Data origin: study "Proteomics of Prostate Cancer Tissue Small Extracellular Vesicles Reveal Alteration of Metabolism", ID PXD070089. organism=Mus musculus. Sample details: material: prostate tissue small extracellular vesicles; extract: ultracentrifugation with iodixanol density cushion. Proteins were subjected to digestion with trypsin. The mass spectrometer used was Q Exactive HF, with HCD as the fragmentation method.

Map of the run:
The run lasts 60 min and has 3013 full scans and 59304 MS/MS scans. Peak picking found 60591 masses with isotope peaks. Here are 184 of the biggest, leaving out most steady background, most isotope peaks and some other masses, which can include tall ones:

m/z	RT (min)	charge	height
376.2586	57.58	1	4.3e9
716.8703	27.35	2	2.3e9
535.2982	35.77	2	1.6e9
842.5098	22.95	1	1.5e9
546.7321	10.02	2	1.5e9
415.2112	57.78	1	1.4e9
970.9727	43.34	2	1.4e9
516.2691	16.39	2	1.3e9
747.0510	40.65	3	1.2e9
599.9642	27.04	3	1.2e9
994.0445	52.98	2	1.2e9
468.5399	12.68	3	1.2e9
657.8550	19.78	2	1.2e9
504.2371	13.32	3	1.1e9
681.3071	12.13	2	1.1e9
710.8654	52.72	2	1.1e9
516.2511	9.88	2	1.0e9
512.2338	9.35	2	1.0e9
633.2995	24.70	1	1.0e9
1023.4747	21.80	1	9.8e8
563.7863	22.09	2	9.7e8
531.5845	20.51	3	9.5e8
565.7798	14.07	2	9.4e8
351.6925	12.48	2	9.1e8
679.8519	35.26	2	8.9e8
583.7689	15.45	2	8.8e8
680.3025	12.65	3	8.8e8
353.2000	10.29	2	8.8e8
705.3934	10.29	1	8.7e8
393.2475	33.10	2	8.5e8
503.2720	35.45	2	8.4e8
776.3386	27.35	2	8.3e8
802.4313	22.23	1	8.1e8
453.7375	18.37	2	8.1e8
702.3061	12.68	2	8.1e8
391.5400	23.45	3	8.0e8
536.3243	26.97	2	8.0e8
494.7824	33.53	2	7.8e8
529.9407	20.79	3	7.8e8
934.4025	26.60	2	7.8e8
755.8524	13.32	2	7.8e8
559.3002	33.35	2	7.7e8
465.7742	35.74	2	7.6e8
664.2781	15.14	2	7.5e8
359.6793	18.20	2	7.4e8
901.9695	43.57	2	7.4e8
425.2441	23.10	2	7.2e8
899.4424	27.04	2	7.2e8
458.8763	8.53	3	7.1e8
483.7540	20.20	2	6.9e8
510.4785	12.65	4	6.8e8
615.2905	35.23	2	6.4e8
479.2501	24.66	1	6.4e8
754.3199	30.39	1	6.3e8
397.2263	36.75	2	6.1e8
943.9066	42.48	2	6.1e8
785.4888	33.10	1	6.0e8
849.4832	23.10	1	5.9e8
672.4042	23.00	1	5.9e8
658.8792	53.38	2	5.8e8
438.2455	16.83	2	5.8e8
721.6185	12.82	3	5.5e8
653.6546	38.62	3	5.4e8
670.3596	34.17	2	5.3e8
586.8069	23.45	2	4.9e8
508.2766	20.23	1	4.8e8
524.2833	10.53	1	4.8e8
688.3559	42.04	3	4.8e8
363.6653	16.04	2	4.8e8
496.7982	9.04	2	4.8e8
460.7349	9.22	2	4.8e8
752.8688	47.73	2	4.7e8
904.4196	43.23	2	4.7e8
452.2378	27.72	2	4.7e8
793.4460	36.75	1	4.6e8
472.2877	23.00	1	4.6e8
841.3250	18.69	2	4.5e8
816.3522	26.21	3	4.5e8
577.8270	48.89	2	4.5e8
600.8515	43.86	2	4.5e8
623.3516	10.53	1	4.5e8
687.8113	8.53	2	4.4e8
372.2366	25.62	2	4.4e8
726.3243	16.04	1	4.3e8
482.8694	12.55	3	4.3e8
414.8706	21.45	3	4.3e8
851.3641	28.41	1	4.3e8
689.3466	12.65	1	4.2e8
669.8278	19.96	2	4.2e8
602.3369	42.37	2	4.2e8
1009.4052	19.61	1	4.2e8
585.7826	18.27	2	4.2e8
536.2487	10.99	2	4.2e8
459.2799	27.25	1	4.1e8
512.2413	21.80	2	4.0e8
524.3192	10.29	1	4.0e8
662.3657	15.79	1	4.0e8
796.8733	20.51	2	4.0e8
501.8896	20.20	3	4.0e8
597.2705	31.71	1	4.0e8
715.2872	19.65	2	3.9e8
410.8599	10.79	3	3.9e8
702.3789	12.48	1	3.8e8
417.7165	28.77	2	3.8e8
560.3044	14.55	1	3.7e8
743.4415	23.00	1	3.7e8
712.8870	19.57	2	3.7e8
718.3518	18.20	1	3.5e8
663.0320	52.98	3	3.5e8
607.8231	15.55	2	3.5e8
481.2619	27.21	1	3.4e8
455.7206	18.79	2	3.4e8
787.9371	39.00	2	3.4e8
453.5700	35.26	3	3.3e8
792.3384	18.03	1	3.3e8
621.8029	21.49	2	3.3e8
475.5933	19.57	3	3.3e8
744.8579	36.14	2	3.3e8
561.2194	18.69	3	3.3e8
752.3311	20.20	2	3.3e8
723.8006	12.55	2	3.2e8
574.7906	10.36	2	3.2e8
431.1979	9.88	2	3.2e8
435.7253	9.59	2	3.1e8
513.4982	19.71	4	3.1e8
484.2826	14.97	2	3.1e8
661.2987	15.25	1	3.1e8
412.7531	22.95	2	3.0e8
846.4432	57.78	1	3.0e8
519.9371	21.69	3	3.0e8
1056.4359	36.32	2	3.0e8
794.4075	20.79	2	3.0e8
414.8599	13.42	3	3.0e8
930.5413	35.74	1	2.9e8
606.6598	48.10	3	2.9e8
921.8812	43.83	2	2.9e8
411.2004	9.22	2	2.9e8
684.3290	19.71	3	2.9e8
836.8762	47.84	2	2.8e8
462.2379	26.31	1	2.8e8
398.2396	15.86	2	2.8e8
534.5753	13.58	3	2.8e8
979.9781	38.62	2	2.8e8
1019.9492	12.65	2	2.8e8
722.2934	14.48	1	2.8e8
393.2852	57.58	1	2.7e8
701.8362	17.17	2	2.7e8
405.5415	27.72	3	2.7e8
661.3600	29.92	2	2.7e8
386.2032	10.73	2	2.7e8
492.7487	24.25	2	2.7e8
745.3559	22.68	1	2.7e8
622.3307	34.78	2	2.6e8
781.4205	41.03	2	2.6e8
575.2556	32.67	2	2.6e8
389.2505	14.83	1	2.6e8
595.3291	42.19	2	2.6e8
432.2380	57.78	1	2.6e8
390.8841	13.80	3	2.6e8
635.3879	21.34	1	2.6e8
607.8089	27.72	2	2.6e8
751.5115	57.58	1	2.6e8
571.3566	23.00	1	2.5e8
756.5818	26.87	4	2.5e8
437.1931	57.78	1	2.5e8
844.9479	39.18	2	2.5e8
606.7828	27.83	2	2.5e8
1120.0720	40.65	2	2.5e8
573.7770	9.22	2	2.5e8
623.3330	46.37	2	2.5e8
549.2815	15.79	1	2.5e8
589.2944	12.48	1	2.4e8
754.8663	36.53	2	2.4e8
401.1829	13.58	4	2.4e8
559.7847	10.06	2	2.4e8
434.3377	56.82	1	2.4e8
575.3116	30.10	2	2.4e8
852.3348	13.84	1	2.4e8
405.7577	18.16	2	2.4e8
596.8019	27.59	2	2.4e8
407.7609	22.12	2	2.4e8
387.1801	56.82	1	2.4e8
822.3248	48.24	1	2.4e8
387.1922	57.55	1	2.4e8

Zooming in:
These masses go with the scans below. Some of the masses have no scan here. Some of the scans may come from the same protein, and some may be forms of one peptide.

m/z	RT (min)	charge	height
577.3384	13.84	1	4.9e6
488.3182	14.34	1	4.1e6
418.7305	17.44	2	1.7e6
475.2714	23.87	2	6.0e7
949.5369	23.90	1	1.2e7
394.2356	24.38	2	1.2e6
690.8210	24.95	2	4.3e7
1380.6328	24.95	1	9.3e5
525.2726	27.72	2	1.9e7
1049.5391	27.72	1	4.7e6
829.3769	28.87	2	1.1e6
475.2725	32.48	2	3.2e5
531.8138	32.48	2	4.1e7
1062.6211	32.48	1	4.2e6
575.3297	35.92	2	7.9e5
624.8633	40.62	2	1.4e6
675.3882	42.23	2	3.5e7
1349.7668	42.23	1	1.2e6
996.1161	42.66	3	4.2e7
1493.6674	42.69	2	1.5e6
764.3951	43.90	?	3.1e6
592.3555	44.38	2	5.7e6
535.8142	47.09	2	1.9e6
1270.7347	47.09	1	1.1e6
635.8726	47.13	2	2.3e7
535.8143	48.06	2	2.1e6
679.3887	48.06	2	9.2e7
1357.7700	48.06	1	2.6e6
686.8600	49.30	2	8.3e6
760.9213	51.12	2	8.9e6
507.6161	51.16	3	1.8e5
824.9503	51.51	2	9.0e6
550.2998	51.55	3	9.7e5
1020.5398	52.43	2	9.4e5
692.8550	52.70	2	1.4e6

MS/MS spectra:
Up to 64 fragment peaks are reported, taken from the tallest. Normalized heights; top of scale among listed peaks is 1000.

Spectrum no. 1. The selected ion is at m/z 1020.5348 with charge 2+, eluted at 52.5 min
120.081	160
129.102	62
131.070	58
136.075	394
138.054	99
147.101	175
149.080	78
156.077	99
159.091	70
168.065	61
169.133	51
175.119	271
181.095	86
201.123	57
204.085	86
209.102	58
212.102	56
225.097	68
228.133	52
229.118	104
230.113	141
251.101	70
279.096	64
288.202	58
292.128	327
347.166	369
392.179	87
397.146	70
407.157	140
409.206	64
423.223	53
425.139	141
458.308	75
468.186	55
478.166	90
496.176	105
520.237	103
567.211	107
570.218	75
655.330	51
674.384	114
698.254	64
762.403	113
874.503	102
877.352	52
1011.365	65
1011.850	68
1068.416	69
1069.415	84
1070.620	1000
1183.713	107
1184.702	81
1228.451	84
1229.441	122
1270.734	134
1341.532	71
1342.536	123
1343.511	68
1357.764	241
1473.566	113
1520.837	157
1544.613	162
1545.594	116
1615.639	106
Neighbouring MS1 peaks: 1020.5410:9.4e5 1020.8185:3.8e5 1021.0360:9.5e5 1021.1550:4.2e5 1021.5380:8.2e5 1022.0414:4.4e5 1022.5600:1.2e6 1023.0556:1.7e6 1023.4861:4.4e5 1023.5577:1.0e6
Leading candidate: IDYQYSSLPVSLSEGLLR
Probability correct: 0.99
Source protein: Mucin-2 (Fcgbpl1, E9PVG8)
Matched peaks:
  136.075 Y immonium
  175.119 y1
  201.123 a2
  229.118 b2
  288.202 y2
  392.179 b3
  407.157 internal DYQ
  458.308 y4
  520.237 b4
  570.218 internal DYQY
  674.384 y6
  874.503 y8
  1070.620 y10
  1183.713 y11
  1270.734 y12
  1357.764 y13
  1520.837 y14

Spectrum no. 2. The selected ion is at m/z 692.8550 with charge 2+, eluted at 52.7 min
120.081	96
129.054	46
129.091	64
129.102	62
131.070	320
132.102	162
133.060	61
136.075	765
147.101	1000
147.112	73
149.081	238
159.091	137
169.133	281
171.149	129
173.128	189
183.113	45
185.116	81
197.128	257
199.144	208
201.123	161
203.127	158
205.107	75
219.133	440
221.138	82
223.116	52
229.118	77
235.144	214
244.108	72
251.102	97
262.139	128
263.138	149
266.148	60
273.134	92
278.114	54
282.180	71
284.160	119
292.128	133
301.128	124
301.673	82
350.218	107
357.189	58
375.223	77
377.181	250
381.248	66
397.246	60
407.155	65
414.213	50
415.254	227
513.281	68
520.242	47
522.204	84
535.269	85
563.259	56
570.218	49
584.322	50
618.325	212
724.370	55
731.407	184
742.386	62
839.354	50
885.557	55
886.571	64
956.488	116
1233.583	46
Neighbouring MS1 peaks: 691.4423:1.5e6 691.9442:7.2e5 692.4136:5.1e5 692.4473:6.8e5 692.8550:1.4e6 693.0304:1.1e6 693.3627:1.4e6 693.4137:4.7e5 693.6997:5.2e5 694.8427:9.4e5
Relative to scan 1, the neutral mass is about 655.36 Da lighter. Recurring here: scan 1's b2 and b4. Shifted by that mass: that scan's y10 to 415.254 (y4 here).
Leading candidate: IDYQYSSLPVSL
Probability correct: 0.90
Source protein: Mucin-2 (Fcgbpl1, E9PVG8)
Matched peaks:
  132.102 y1
  136.075 Y immonium
  201.123 a2
  219.133 y2
  229.118 b2
  266.148 internal PVS-H2O
  284.160 internal PVS
  397.246 y4-H2O
  407.155 internal DYQ
  415.254 y4
  520.242 b4
  570.218 internal DYQY
  839.354 b7-H2O

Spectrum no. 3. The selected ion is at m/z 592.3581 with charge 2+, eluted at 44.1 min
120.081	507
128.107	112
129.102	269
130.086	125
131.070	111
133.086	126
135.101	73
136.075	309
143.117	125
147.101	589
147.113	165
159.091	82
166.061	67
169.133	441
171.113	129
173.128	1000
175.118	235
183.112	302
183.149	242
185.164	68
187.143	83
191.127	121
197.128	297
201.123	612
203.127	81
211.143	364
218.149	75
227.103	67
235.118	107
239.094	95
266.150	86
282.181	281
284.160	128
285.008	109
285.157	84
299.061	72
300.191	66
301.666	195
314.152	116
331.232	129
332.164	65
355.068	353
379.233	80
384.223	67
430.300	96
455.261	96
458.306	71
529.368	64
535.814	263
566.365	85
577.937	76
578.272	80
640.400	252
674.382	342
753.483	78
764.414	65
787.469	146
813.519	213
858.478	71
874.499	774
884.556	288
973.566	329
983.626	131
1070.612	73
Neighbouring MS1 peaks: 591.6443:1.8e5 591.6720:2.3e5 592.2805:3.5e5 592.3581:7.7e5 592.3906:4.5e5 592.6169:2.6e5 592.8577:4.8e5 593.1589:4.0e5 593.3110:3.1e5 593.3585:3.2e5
Compared with scan 1, this peptide measures about 856.35 Da lighter. The peaks in common include scan 1's y1, y4, y6, y8 and y10.
Leading candidate: LPVSLSEGLLR
Probability correct: 0.99
Source protein: Mucin-2 (Fcgbpl1, E9PVG8)
Matched peaks:
  175.118 y1
  183.149 a2
  211.143 b2
  266.150 internal PVS-H2O
  282.181 internal VSL-H2O
  284.160 internal PVS
  300.191 internal VSL
  379.233 b4-H2O
  458.306 y4
  535.814 y10^2
  674.382 y6
  787.469 y7
  874.499 y8
  973.566 y9
  1070.612 y10

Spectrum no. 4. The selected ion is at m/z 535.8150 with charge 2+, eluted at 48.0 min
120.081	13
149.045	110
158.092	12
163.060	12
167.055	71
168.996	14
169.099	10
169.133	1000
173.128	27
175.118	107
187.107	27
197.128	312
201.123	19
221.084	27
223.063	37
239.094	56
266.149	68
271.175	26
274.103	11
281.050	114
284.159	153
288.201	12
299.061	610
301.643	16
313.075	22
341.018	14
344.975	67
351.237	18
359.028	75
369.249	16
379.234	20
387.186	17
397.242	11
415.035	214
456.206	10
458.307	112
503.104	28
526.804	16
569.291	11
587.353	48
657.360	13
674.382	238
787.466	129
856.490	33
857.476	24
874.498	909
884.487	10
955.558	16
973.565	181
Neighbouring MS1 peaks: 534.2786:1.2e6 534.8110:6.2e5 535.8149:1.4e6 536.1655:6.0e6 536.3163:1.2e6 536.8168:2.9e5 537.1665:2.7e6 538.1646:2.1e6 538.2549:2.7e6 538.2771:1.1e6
Against scan 3, this peptide measures about 113.09 Da lighter. Shared peaks include scan 3's y1, y4, y6, y7, y8 and y9.
Leading candidate: PVSLSEGLLR
Probability correct: 0.99
Source protein: Mucin-2 (Fcgbpl1, E9PVG8)
Matched peaks:
  158.092 y1-NH3
  169.133 a2
  173.128 internal SL-CO
  175.118 y1
  187.107 internal VS
  197.128 b2
  201.123 internal SL
  266.149 b3-H2O
  271.175 y2-NH3
  274.103 internal SEG
  284.159 b3
  288.201 y2
  369.249 a4
  379.234 b4-H2O
  387.186 internal LSEG
  397.242 b4
  458.307 y4
  526.804 prec-H2O^2
  587.353 y5
  657.360 y6-NH3
  674.382 y6
  787.466 y7
  856.490 y8-H2O
  857.476 y8-NH3
  874.498 y8
  955.558 y9-H2O
  973.565 y9

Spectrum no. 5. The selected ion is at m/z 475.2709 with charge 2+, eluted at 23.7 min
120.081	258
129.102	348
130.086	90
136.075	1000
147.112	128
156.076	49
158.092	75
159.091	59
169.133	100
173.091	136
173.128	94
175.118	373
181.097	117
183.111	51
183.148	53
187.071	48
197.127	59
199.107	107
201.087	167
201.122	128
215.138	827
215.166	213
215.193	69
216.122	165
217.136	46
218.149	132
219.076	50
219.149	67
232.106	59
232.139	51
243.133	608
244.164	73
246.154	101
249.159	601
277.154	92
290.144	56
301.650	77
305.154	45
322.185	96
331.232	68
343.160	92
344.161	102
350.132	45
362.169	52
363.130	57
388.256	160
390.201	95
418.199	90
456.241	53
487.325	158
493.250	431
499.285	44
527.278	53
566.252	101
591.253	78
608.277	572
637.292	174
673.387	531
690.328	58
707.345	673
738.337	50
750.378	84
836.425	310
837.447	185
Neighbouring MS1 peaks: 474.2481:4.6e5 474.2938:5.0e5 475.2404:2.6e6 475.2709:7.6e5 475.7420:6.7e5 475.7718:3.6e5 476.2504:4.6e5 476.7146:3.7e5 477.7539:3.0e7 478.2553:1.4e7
Leading candidate: IYGEVGLAK
Probability correct: 0.99
Source protein: Mucin-2 (Fcgbpl1, E9PVG8)
Matched peaks:
  129.102 y1-H2O
  130.086 y1-NH3
  136.075 Y immonium
  147.112 y1
  201.122 y2-NH3
  218.149 y2
  244.164 y5^2
  249.159 a2
  277.154 b2
  331.232 y3
  343.160 internal GEVG
  350.132 internal YGE
  388.256 y4
  487.325 y5
  673.387 y7

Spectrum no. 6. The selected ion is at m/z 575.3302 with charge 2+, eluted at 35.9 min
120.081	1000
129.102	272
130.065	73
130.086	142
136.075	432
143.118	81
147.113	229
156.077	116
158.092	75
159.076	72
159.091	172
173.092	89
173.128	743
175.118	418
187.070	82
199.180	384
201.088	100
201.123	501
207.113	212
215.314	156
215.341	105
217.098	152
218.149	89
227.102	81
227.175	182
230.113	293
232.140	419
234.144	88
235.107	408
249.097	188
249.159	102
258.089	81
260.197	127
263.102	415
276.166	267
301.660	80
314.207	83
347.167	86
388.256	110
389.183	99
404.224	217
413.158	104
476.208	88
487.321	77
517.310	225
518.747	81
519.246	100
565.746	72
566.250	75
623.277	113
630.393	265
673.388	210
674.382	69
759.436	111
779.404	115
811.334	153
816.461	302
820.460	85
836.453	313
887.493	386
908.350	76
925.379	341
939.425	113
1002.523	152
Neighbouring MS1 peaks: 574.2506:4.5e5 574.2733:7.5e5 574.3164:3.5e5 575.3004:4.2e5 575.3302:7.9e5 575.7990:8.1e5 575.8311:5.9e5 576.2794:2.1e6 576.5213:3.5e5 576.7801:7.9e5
Against scan 5, this peptide measures about 200.12 Da heavier. The peaks in common include scan 5's y1, y2, y4, y5 and y7.
Leading candidate: SLIYGEVGLAK
Probability correct: 0.99
Source protein: Mucin-2 (Fcgbpl1, E9PVG8)
Matched peaks:
  129.102 y1-H2O
  130.086 y1-NH3
  136.075 Y immonium
  147.113 y1
  173.128 a2
  201.123 b2
  218.149 y2
  314.207 b3
  388.256 y4
  487.321 y5
  673.388 y7
  836.453 y8

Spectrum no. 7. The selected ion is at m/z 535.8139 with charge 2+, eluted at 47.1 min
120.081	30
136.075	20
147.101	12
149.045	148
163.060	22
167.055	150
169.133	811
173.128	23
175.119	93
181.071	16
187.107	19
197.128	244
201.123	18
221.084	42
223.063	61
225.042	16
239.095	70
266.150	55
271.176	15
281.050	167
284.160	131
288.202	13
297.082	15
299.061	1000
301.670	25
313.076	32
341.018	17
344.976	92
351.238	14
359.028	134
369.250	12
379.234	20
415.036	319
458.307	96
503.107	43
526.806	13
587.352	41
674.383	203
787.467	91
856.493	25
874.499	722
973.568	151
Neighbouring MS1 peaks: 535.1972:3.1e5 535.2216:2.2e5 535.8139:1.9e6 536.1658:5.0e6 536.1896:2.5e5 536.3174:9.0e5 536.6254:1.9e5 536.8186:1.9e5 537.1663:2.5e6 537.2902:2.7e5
The same precursor as scan 4. Recurring here: scan 4's y1, y2, y4, y5, y6, y7, y8 and y9.
Leading candidate: PVSLSEGLLR
Probability correct: 0.99
Source protein: Mucin-2 (Fcgbpl1, E9PVG8)
Matched peaks:
  169.133 a2
  173.128 internal SL-CO
  175.119 y1
  187.107 internal VS
  197.128 b2
  201.123 internal SL
  266.150 b3-H2O
  271.176 y2-NH3
  284.160 b3
  288.202 y2
  379.234 b4-H2O
  458.307 y4
  526.806 prec-H2O^2
  587.352 y5
  674.383 y6
  787.467 y7
  856.493 y8-H2O
  874.499 y8
  973.568 y9

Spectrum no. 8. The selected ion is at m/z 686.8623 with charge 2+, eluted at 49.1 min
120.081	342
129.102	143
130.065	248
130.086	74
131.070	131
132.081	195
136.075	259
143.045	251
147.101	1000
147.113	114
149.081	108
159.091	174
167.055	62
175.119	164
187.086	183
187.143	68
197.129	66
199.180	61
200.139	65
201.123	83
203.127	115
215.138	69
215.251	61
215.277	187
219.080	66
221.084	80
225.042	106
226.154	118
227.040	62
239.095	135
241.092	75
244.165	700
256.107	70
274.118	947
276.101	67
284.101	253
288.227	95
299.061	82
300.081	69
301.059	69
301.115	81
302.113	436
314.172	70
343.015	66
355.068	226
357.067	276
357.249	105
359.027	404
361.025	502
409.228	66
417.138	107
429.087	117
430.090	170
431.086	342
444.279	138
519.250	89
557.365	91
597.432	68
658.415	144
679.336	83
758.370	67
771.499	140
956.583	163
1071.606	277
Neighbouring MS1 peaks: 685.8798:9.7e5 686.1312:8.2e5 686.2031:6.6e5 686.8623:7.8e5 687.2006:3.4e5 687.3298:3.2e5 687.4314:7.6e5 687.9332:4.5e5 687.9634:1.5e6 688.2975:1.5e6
Leading candidate: DWDGQLTLSLPK
Probability correct: 0.99
Source protein: Mucin-2 (Fcgbpl1, E9PVG8)
Matched peaks:
  129.102 y1-H2O
  130.086 y1-NH3
  147.113 y1
  159.091 W immonium
  226.154 y2-H2O
  244.165 y2
  274.118 a2
  284.101 b2-H2O
  301.115 internal DGQ
  302.113 b2
  357.249 y3
  417.138 b3
  444.279 y4
  557.365 y5
  658.415 y6
  771.499 y7
  956.583 y9
  1071.606 y10

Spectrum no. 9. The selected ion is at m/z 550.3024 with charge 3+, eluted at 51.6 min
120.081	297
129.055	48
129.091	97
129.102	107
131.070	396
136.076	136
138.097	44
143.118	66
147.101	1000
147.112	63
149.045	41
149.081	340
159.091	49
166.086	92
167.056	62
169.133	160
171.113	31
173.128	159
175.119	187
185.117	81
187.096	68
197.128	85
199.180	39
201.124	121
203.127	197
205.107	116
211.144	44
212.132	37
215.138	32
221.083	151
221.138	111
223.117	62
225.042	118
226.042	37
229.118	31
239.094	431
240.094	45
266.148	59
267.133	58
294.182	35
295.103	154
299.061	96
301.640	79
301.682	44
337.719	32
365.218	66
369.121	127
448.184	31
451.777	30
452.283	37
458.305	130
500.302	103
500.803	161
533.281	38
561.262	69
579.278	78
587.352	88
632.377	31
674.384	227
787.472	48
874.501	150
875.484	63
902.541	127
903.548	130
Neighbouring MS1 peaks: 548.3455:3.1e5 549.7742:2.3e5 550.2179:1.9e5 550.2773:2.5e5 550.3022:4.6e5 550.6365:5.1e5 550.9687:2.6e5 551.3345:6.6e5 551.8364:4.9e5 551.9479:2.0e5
Relative to scan 1, the neutral mass is about 391.17 Da lighter. Shared peaks include scan 1's y1, y4, y6 and y8.
Leading candidate: QYSSLPVSLSEGLLR
Probability correct: 0.99
Source protein: Mucin-2 (Fcgbpl1, E9PVG8)
Matched peaks:
  136.076 Y immonium
  175.119 y1
  294.182 y5^2
  448.184 b4-H2O
  458.305 y4
  561.262 b5-H2O
  579.278 b5
  587.352 y5
  674.384 y6
  787.472 y7
  874.501 y8

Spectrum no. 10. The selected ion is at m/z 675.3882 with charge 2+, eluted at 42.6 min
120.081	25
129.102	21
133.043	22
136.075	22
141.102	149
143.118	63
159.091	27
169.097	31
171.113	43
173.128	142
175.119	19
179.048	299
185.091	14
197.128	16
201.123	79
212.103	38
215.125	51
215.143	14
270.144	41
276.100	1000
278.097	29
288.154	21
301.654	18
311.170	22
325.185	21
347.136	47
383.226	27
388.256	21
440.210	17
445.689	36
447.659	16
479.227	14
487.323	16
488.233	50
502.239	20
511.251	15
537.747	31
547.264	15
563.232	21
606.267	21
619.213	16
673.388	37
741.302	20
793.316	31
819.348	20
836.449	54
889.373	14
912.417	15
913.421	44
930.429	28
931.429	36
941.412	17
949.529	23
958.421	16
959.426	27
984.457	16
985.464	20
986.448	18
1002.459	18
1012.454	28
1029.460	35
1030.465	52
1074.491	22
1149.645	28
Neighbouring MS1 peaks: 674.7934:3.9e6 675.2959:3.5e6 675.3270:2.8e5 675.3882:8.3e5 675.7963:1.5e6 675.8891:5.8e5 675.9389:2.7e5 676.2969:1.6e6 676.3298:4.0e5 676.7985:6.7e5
Relative to scan 6, this peptide measures about 200.12 Da heavier. The peaks in common include that scan's y4, y5, y7 and y8.
Leading candidate: TVSLIYGEVGLAK
Probability correct: 0.95
Source protein: Mucin-2 (Fcgbpl1, E9PVG8)
Matched peaks:
  129.102 y1-H2O
  136.075 Y immonium
  173.128 a2
  201.123 b2
  270.144 b3-H2O
  288.154 b3
  383.226 b4-H2O
  388.256 y4
  487.323 y5
  673.388 y7
  836.449 y8
  949.529 y9
  1149.645 y11

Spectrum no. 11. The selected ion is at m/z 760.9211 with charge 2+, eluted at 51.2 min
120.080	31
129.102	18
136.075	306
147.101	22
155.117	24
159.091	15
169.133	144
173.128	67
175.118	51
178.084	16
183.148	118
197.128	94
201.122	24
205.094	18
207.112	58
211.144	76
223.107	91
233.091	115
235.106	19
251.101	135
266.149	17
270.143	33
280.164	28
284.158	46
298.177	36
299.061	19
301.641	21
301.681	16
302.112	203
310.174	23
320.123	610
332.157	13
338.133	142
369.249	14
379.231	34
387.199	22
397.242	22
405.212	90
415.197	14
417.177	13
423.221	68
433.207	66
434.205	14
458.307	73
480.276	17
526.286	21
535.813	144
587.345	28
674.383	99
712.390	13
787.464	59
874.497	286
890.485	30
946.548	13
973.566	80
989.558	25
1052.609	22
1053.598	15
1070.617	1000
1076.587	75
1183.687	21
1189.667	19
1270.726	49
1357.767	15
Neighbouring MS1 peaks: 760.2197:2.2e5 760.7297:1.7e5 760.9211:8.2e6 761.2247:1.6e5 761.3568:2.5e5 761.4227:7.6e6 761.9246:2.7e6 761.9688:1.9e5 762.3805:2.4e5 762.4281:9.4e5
Compared with scan 9, the neutral mass is about 128.06 Da lighter. The peaks in common include scan 9's y1, y4, y5, y6, y7 and y8.
Leading candidate: YSSLPVSLSEGLLR
Probability correct: 0.99
Source protein: Mucin-2 (Fcgbpl1, E9PVG8)
Matched peaks:
  136.075 Y immonium
  169.133 internal PV-CO
  173.128 internal SL-CO
  175.118 y1
  183.148 internal LP-CO
  197.128 internal PV
  201.122 internal SL
  211.144 internal LP
  223.107 a2
  233.091 b2-H2O
  251.101 b2
  266.149 internal PVS-H2O
  280.164 internal SLP-H2O
  284.158 internal PVS
  298.177 internal SLP
  320.123 b3-H2O
  338.133 b3
  397.242 internal SLPV
  433.207 b4-H2O
  458.307 y4
  535.813 y10^2
  587.345 y5
  674.383 y6
  787.464 y7
  874.497 y8
  973.566 y9
  1052.609 y10-H2O
  1053.598 y10-NH3
  1070.617 y10
  1270.726 y12
  1357.767 y13

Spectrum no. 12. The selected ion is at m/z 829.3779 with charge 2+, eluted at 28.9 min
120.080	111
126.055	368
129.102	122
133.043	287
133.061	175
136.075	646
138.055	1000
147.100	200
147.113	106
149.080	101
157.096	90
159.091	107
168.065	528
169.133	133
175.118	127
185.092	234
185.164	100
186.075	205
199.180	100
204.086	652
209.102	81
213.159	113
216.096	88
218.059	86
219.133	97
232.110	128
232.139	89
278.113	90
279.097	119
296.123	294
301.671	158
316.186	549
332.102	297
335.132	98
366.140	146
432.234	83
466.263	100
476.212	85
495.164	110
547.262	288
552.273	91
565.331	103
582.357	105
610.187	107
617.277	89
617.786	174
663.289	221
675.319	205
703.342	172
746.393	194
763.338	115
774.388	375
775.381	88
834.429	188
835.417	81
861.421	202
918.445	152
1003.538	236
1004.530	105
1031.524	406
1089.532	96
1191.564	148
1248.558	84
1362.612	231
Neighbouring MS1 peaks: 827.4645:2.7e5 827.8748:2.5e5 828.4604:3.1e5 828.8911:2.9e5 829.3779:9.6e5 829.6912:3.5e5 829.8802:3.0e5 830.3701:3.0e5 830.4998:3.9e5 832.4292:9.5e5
Leading candidate: RFQDQVSGLC[Carbamidomethyl]GNYN
Probability correct: 0.99
Source protein: Mucin-2 (Fcgbpl1, E9PVG8)
Matched peaks:
  120.080 F immonium
  133.043 C(cam) immonium
  133.061 y1
  136.075 Y immonium
  278.113 y2-H2O
  279.097 y2-NH3
  296.123 y2
  332.102 internal C[Carbamidomethyl]GN
  335.132 internal GNY
  432.234 b3
  495.164 internal C[Carbamidomethyl]GNY
  547.262 b4
  610.187 y5-NH3
  675.319 b5
  746.393 a6
  763.338 b13^2
  774.388 b6
  861.421 b7
  918.445 b8
  1031.524 b9
  1191.564 b10
  1362.612 b12

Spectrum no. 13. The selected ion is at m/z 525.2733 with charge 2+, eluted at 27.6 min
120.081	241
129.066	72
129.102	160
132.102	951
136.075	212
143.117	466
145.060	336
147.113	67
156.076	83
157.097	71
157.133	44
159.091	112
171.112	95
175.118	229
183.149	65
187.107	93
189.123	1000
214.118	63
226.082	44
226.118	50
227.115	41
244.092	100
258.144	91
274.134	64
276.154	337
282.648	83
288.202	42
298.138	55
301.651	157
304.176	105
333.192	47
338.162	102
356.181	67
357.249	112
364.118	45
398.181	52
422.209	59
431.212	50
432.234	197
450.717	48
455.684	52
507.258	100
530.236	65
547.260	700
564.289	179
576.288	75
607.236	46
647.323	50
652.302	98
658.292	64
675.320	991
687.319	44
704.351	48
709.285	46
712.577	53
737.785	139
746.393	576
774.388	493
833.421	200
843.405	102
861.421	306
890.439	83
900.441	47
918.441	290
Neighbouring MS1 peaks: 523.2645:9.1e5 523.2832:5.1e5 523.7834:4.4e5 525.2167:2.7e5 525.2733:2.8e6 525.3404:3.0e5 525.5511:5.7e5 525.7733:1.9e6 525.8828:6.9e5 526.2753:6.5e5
Relative to scan 12, this peptide measures about 608.21 Da lighter. The peaks in common include scan 12's b3, b4, b5, b6, b7 and b8.
Leading candidate: RFQDQVSGL
Probability correct: 0.99
Source protein: Mucin-2 (Fcgbpl1, E9PVG8)
Matched peaks:
  120.081 F immonium
  132.102 y1
  145.060 internal SG
  171.112 y2-H2O
  187.107 internal VS
  189.123 y2
  244.092 internal QD
  258.144 y3-H2O
  274.134 b4^2
  276.154 y3
  304.176 b2
  338.162 b5^2
  422.209 b7-H2O^2
  431.212 b7^2
  432.234 b3
  450.717 b8-H2O^2
  530.236 b4-NH3
  547.260 b4
  647.323 a5
  658.292 b5-NH3
  675.320 b5
  746.393 a6
  774.388 b6
  833.421 a7
  843.405 b7-H2O
  861.421 b7
  890.439 a8
  918.441 b8

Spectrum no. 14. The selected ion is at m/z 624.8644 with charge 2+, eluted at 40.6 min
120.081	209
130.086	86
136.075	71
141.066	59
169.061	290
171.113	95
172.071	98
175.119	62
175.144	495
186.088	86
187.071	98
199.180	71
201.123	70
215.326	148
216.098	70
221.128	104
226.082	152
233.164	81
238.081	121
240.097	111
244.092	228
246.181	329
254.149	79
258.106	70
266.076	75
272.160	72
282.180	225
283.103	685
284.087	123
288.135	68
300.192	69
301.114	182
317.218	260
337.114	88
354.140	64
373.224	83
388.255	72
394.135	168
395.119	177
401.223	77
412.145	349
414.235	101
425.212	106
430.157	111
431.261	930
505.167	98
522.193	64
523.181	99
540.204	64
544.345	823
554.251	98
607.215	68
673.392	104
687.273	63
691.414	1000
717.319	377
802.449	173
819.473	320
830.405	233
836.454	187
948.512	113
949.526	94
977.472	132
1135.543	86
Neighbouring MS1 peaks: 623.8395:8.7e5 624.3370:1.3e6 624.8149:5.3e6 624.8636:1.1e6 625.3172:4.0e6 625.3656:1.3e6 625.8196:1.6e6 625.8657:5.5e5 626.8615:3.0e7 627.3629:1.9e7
Compared with scan 6, the neutral mass is about 99.07 Da heavier. Recurring here: scan 6's y4, y7 and y8. Shifted by that mass: scan 6's b2 to 300.192 (b3 here).
Leading candidate: VSLIYGEVGLAK
Probability correct: 0.75
Lower-ranked matches: something else, 0.25
Source protein: Mucin-2 (Fcgbpl1, E9PVG8), if the peptide is right
Matched peaks:
  130.086 y1-NH3
  136.075 Y immonium
  201.123 y2-NH3
  282.180 b3-H2O
  300.192 b3
  388.255 y4
  673.392 y7
  836.454 y8
  949.526 y9

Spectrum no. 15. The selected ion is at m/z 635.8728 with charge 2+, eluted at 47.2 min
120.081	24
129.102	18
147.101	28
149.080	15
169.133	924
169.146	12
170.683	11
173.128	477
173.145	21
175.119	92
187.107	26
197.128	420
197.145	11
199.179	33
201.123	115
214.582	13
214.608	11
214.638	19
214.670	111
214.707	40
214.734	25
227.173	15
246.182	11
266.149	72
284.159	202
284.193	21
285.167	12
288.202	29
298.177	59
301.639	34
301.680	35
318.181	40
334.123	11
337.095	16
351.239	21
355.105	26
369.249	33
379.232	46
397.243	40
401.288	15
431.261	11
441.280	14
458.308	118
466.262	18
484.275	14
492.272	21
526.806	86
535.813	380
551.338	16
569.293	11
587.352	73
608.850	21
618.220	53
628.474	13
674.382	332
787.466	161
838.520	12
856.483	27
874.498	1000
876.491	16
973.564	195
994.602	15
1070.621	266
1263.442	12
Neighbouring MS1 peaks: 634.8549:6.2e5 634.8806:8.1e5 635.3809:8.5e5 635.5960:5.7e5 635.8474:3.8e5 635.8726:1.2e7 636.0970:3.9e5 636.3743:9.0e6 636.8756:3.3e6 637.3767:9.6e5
Compared with scan 3, this peptide measures about 87.03 Da heavier. The peaks in common include that scan's y1, y4, y6, y7, y8, y9, y10 and y10^2. Shifted by that mass: that scan's b2 to 298.177 (b3 here).
Leading candidate: SLPVSLSEGLLR
Probability correct: 0.99
Source protein: Mucin-2 (Fcgbpl1, E9PVG8)
Matched peaks:
  169.133 internal PV-CO
  173.128 a2
  175.119 y1
  187.107 internal VS
  197.128 internal PV
  199.179 internal LL-CO
  201.123 b2
  227.173 internal LL
  266.149 internal PVS-H2O
  284.159 internal PVS
  288.202 y2
  298.177 b3
  369.249 a4
  379.232 b4-H2O
  397.243 b4
  401.288 y3
  441.280 y4-NH3
  458.308 y4
  466.262 b5-H2O
  484.275 b5
  526.806 y10-H2O^2
  535.813 y10^2
  587.352 y5
  674.382 y6
  787.466 y7
  856.483 y8-H2O
  874.498 y8
  973.564 y9
  1070.621 y10

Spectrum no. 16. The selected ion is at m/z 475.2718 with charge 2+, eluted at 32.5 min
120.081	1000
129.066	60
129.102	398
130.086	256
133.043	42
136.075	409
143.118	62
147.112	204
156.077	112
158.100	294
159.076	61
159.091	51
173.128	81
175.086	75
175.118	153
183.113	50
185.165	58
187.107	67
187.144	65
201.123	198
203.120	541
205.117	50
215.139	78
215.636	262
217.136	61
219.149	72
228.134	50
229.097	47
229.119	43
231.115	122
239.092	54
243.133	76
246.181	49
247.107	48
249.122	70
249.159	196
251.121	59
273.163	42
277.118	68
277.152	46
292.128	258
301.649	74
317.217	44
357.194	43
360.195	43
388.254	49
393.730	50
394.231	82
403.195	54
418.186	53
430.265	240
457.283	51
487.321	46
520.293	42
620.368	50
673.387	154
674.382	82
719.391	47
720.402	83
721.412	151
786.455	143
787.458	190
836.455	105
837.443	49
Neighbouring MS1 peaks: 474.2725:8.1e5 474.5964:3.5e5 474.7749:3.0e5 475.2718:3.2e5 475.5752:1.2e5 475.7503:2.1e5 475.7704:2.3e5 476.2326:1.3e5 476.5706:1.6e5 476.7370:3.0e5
The same precursor as scan 5, but 9 min later. Shared peaks include scan 5's b2, y1, y4, y5 and y7.
Leading candidate: IYGEVGLAK
Probability correct: 0.99
Source protein: Mucin-2 (Fcgbpl1, E9PVG8)
Matched peaks:
  129.102 y1-H2O
  130.086 y1-NH3
  136.075 Y immonium
  147.112 y1
  201.123 y2-NH3
  249.159 a2
  277.152 b2
  388.254 y4
  487.321 y5
  673.387 y7
  836.455 y8

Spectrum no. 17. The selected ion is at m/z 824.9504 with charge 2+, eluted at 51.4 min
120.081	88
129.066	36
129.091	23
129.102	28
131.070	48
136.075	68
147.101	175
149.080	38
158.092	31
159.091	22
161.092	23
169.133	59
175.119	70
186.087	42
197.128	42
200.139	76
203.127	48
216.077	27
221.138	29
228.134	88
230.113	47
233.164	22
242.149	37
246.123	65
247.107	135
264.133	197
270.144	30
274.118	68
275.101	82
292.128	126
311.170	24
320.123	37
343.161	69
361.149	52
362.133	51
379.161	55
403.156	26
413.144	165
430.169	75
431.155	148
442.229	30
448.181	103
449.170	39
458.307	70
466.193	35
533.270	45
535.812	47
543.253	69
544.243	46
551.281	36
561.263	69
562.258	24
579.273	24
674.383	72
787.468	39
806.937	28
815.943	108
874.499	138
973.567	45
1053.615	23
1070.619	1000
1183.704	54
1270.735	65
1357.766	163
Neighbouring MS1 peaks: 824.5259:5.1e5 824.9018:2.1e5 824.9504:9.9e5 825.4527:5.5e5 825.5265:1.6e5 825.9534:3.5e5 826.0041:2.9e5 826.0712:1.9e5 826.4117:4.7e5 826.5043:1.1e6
The same neutral mass as scan 9, at another charge and at about the same time. The peaks in common include scan 9's b5, y1, y4, y6, y7 and y8.
Leading candidate: QYSSLPVSLSEGLLR
Probability correct: 0.99
Source protein: Mucin-2 (Fcgbpl1, E9PVG8)
Matched peaks:
  136.075 Y immonium
  158.092 y1-NH3
  169.133 internal PV-CO
  175.119 y1
  197.128 internal PV
  264.133 a2
  274.118 b2-H2O
  275.101 b2-NH3
  292.128 b2
  361.149 b3-H2O
  362.133 b3-NH3
  379.161 b3
  448.181 b4-H2O
  449.170 b4-NH3
  458.307 y4
  466.193 b4
  535.812 y10^2
  551.281 a5
  561.263 b5-H2O
  579.273 b5
  674.383 y6
  787.468 y7
  815.943 prec-H2O^2
  874.499 y8
  973.567 y9
  1070.619 y10
  1183.704 y11
  1270.735 y12
  1357.766 y13

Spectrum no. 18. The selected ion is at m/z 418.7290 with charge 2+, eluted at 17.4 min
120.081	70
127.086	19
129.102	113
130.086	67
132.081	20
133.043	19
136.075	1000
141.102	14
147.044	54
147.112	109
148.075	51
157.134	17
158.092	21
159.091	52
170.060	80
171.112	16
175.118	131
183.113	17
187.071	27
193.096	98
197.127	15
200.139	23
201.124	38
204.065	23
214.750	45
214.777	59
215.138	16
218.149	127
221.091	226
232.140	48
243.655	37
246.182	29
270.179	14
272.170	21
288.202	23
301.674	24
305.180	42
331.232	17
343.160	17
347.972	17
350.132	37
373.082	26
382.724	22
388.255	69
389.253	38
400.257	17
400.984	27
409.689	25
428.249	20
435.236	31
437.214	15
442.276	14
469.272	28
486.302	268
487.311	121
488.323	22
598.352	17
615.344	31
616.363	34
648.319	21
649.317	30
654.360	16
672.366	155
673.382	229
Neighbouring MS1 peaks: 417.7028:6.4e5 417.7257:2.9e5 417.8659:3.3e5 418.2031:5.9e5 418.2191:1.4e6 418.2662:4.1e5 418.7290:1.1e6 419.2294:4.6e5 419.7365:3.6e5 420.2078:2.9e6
Against scan 5, this peptide measures about 113.08 Da lighter. Shared peaks include scan 5's y1, y2, y3, y4 and y7.
Leading candidate: YGEVGLAK
Probability correct: 0.99
Source protein: Mucin-2 (Fcgbpl1, E9PVG8)
Matched peaks:
  129.102 y1-H2O
  130.086 y1-NH3
  136.075 Y immonium
  147.112 y1
  171.112 internal GL
  187.071 internal GE
  193.096 a2
  200.139 y2-H2O
  201.124 y2-NH3
  218.149 y2
  221.091 b2
  270.179 internal VGL
  331.232 y3
  343.160 internal GEVG
  350.132 b3
  388.255 y4
  598.352 y6-H2O
  616.363 y6
  673.382 y7

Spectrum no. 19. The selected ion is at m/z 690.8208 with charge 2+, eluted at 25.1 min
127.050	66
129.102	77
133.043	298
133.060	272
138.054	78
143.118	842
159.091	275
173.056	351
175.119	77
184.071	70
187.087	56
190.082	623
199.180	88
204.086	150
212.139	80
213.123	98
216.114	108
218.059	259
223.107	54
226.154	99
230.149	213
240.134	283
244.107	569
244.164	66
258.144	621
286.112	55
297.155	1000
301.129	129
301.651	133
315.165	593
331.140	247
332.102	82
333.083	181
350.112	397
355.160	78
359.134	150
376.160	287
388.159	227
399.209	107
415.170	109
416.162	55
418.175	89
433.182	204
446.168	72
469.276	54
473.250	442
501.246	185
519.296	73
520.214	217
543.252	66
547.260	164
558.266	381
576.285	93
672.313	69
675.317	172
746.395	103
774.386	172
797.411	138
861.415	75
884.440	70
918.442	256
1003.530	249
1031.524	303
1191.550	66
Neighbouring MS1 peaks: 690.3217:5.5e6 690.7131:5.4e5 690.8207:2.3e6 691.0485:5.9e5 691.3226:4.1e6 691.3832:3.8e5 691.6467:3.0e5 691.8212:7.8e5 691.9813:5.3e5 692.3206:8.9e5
Relative to scan 12, the neutral mass is about 277.11 Da lighter. Recurring here: that scan's b4, b5, b6, b7, b8, b9, b10 and y1.
Leading candidate: RFQDQVSGLC[Carbamidomethyl]GN
Probability correct: 0.99
Source protein: Mucin-2 (Fcgbpl1, E9PVG8)
Matched peaks:
  133.043 C(cam) immonium
  133.060 y1
  173.056 y2-NH3
  190.082 y2
  240.134 internal SGL-H2O
  258.144 internal SGL
  297.155 internal QVS-H2O
  315.165 internal QVS
  331.140 internal GLC[Carbamidomethyl]
  332.102 y3-H2O
  333.083 y3-NH3
  350.112 y3
  418.175 internal SGLC[Carbamidomethyl]
  446.168 y4-NH3
  520.214 y5
  547.260 b4
  675.317 b5
  746.395 a6
  774.386 b6
  861.415 b7
  918.442 b8
  1003.530 a9
  1031.524 b9
  1191.550 b10

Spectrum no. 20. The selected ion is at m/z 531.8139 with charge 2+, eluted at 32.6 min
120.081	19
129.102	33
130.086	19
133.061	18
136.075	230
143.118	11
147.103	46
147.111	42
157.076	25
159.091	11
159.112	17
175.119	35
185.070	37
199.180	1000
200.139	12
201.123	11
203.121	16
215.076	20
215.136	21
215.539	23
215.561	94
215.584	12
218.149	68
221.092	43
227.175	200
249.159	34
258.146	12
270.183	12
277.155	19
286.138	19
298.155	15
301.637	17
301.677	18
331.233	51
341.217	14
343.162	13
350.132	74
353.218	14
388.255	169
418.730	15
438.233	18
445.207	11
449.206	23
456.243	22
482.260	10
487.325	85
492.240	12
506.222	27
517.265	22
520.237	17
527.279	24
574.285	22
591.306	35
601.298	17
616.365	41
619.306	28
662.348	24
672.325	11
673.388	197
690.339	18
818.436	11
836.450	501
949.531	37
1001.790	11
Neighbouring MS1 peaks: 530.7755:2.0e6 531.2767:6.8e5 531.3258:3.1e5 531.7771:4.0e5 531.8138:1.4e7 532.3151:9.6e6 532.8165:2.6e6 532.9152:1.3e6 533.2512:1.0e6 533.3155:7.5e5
Compared with scan 6, this peptide measures about 87.03 Da lighter. Shared peaks include scan 6's y1, y2, y4, y5, y7 and y8. Moved by the same mass: that scan's b3 to 227.175 (b2 here).
Leading candidate: LIYGEVGLAK
Probability correct: 0.99
Source protein: Mucin-2 (Fcgbpl1, E9PVG8)
Matched peaks:
  129.102 y1-H2O
  130.086 y1-NH3
  136.075 Y immonium
  147.111 y1
  199.180 a2
  200.139 y2-H2O
  201.123 y2-NH3
  218.149 y2
  221.092 internal YG
  227.175 b2
  249.159 internal IY-CO
  270.183 internal VGL
  277.155 internal IY
  286.138 internal GEV
  331.233 y3
  341.217 internal VGLA
  343.162 internal GEVG
  350.132 internal YGE
  388.255 y4
  418.730 y8^2
  449.206 internal YGEV
  487.325 y5
  616.365 y6
  673.388 y7
  818.436 y8-H2O
  836.450 y8
  949.531 y9

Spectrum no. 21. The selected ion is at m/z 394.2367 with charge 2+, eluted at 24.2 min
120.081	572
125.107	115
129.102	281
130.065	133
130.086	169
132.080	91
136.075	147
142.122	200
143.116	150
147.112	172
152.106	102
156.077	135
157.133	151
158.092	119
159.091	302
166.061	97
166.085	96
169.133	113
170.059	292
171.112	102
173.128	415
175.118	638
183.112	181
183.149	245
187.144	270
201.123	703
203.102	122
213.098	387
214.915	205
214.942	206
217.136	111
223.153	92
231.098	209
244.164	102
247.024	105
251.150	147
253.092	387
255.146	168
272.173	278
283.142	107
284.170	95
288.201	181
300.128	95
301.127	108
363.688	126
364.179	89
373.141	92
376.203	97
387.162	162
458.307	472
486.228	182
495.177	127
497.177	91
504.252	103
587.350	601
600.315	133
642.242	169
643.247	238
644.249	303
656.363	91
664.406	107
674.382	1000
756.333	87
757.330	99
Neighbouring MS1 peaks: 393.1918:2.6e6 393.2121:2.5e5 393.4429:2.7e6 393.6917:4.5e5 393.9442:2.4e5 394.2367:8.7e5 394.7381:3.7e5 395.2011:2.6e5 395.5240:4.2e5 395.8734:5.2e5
Against scan 7, the neutral mass is about 283.15 Da lighter. Recurring here: that scan's y1, y2, y4, y5 and y6.
Leading candidate: LSEGLLR
Probability correct: 0.98
Source protein: Mucin-2 (Fcgbpl1, E9PVG8)
Matched peaks:
  158.092 y1-NH3
  173.128 a2
  175.118 y1
  183.112 b2-H2O
  201.123 b2
  288.201 y2
  458.307 y4
  587.350 y5
  674.382 y6

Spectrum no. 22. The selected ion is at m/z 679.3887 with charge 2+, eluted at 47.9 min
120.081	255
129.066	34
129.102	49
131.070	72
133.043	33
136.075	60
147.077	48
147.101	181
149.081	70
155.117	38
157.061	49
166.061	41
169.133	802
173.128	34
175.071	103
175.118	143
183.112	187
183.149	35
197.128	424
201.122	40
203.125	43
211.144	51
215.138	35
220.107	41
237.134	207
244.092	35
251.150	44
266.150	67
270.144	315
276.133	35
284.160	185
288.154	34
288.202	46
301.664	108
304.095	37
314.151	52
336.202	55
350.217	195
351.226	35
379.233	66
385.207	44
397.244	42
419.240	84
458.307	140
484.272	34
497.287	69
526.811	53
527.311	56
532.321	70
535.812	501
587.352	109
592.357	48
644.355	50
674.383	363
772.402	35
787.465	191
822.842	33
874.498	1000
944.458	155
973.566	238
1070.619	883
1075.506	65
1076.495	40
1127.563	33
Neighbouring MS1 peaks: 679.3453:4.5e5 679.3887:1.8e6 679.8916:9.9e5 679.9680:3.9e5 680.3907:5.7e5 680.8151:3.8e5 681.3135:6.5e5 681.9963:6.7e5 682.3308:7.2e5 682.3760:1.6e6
Relative to scan 15, the neutral mass is about 87.03 Da heavier. Shared peaks include scan 15's y4, y5, y6, y7, y8, y9, y10 and y10^2. Shifted by that mass: scan 15's b2 to 288.154 (b3 here), b3 to 385.207 (b4 here), b4 to 484.272 (b5 here).
Leading candidate: SSLPVSLSEGLLR
Probability correct: 0.99
Source protein: Mucin-2 (Fcgbpl1, E9PVG8)
Matched peaks:
  147.077 a2
  157.061 b2-H2O
  169.133 internal PV-CO
  173.128 internal SL-CO
  175.071 b2
  175.118 y1
  183.112 internal SL-H2O
  183.149 internal LP-CO
  197.128 internal PV
  201.122 internal SL
  211.144 internal LP
  266.150 internal PVS-H2O
  270.144 b3-H2O
  284.160 internal PVS
  288.154 b3
  288.202 y2
  385.207 b4
  397.244 internal SLPV
  458.307 y4
  484.272 b5
  526.811 y10-H2O^2
  527.311 y10-H2O^2+i
  535.812 y10^2
  587.352 y5
  592.357 y11^2
  674.383 y6
  787.465 y7
  874.498 y8
  973.566 y9
  1070.619 y10

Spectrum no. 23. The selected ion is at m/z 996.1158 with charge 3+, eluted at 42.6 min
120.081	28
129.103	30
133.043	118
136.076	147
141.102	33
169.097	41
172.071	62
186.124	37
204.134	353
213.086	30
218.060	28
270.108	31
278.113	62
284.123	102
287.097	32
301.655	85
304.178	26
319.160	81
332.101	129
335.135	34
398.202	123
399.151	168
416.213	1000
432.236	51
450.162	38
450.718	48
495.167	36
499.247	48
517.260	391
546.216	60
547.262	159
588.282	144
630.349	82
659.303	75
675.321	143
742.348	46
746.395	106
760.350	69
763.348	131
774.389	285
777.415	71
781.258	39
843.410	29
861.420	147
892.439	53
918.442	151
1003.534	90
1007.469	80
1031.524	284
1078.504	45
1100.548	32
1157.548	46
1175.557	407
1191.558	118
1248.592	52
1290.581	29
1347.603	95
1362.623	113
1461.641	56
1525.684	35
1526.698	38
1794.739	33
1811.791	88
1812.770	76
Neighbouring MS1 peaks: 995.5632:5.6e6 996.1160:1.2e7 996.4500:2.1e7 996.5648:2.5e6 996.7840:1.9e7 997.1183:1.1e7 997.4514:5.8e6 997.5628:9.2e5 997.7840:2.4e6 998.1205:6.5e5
Compared with scan 12, the neutral mass is about 1328.58 Da heavier. Recurring here: scan 12's b5, b6, b7, b8, b9, b10, b12 and b13^2. Moved by the same mass: that scan's y1 to 1461.641 (y14 here).
Leading candidate: RFQDQVSGLC[Carbamidomethyl]GNYNGDPADDFLTPDGK
Probability correct: 0.99
Source protein: Mucin-2 (Fcgbpl1, E9PVG8)
Matched peaks:
  120.081 F immonium
  129.103 y1-H2O
  133.043 C(cam) immonium
  136.076 Y immonium
  141.102 internal PA-CO
  169.097 internal PA
  172.071 internal GN
  186.124 y2-H2O
  204.134 y2
  213.086 internal DP
  218.060 internal C[Carbamidomethyl]G
  270.108 internal GDP
  278.113 internal NY
  284.123 internal DPA
  287.097 internal NGD
  304.178 b2
  319.160 y3
  332.101 internal C[Carbamidomethyl]GN
  335.135 internal GNY
  398.202 y4-H2O
  399.151 internal DPAD
  416.213 y4
  432.236 b3
  450.162 internal YNGD
  450.718 b8-H2O^2
  495.167 internal C[Carbamidomethyl]GNY
  499.247 y5-H2O
  517.260 y5
  546.216 internal PADDF
  547.262 b4
  588.282 y11^2
  630.349 y6
  659.303 internal PADDFL
  675.321 b5
  746.395 a6
  763.348 b13^2
  774.389 b6
  777.415 y7
  843.410 b7-H2O
  861.420 b7
  892.439 y8
  918.442 b8
  1003.534 a9
  1007.469 y9
  1031.524 b9
  1078.504 y10
  1157.548 y11-H2O
  1175.557 y11
  1191.558 b10
  1290.581 y12
  1347.603 y13
  1362.623 b12
  1461.641 y14
  1525.684 b13
  1526.698 b13+i
  1794.739 b16-NH3
  1811.791 b16

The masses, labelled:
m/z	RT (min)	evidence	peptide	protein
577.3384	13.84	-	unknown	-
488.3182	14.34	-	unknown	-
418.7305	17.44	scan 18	YGEVGLAK	Fcgbpl1
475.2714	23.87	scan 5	IYGEVGLAK	Fcgbpl1
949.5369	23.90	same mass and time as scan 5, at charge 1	IYGEVGLAK	Fcgbpl1
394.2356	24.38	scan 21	LSEGLLR	Fcgbpl1
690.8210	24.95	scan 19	RFQDQVSGLC[Carbamidomethyl]GN	Fcgbpl1
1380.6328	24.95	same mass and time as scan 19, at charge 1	RFQDQVSGLC[Carbamidomethyl]GN	Fcgbpl1
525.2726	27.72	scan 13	RFQDQVSGL	Fcgbpl1
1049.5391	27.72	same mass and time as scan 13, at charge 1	RFQDQVSGL	Fcgbpl1
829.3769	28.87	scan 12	RFQDQVSGLC[Carbamidomethyl]GNYN	Fcgbpl1
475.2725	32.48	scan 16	IYGEVGLAK	Fcgbpl1
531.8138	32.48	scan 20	LIYGEVGLAK	Fcgbpl1
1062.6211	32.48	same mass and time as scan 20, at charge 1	LIYGEVGLAK	Fcgbpl1
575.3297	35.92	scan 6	SLIYGEVGLAK	Fcgbpl1
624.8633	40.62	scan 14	VSLIYGEVGLAK (uncertain)	Fcgbpl1, if the peptide is right
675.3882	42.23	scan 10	TVSLIYGEVGLAK	Fcgbpl1
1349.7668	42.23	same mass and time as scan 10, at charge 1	TVSLIYGEVGLAK	Fcgbpl1
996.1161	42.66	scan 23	RFQDQVSGLC[Carbamidomethyl]GNYNGDPADDFLTPDGK	Fcgbpl1
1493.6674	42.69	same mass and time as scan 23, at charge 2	RFQDQVSGLC[Carbamidomethyl]GNYNGDPADDFLTPDGK	Fcgbpl1
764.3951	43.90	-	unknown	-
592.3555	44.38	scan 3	LPVSLSEGLLR	Fcgbpl1
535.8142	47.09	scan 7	PVSLSEGLLR	Fcgbpl1
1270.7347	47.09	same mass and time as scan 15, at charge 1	SLPVSLSEGLLR	Fcgbpl1
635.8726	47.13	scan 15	SLPVSLSEGLLR	Fcgbpl1
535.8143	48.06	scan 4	PVSLSEGLLR	Fcgbpl1
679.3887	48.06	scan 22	SSLPVSLSEGLLR	Fcgbpl1
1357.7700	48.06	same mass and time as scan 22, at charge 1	SSLPVSLSEGLLR	Fcgbpl1
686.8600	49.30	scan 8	DWDGQLTLSLPK	Fcgbpl1
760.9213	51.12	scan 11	YSSLPVSLSEGLLR	Fcgbpl1
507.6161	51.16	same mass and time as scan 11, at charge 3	YSSLPVSLSEGLLR	Fcgbpl1
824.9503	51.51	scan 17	QYSSLPVSLSEGLLR	Fcgbpl1
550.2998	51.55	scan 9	QYSSLPVSLSEGLLR	Fcgbpl1
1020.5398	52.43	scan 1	IDYQYSSLPVSLSEGLLR	Fcgbpl1
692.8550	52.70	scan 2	IDYQYSSLPVSL	Fcgbpl1

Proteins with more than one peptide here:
- Scans 1, 2, 3, 4, 5, 6, 7, 8, 9, 10, 11, 12, 13, 15, 16, 17, 18, 19, 20, 21, 22 and 23: 19 peptides of Mucin-2 (Fcgbpl1, E9PVG8). These scans cover residues 123-153 and 174-212 of its 2581 residues. Scan 14 may belong here too.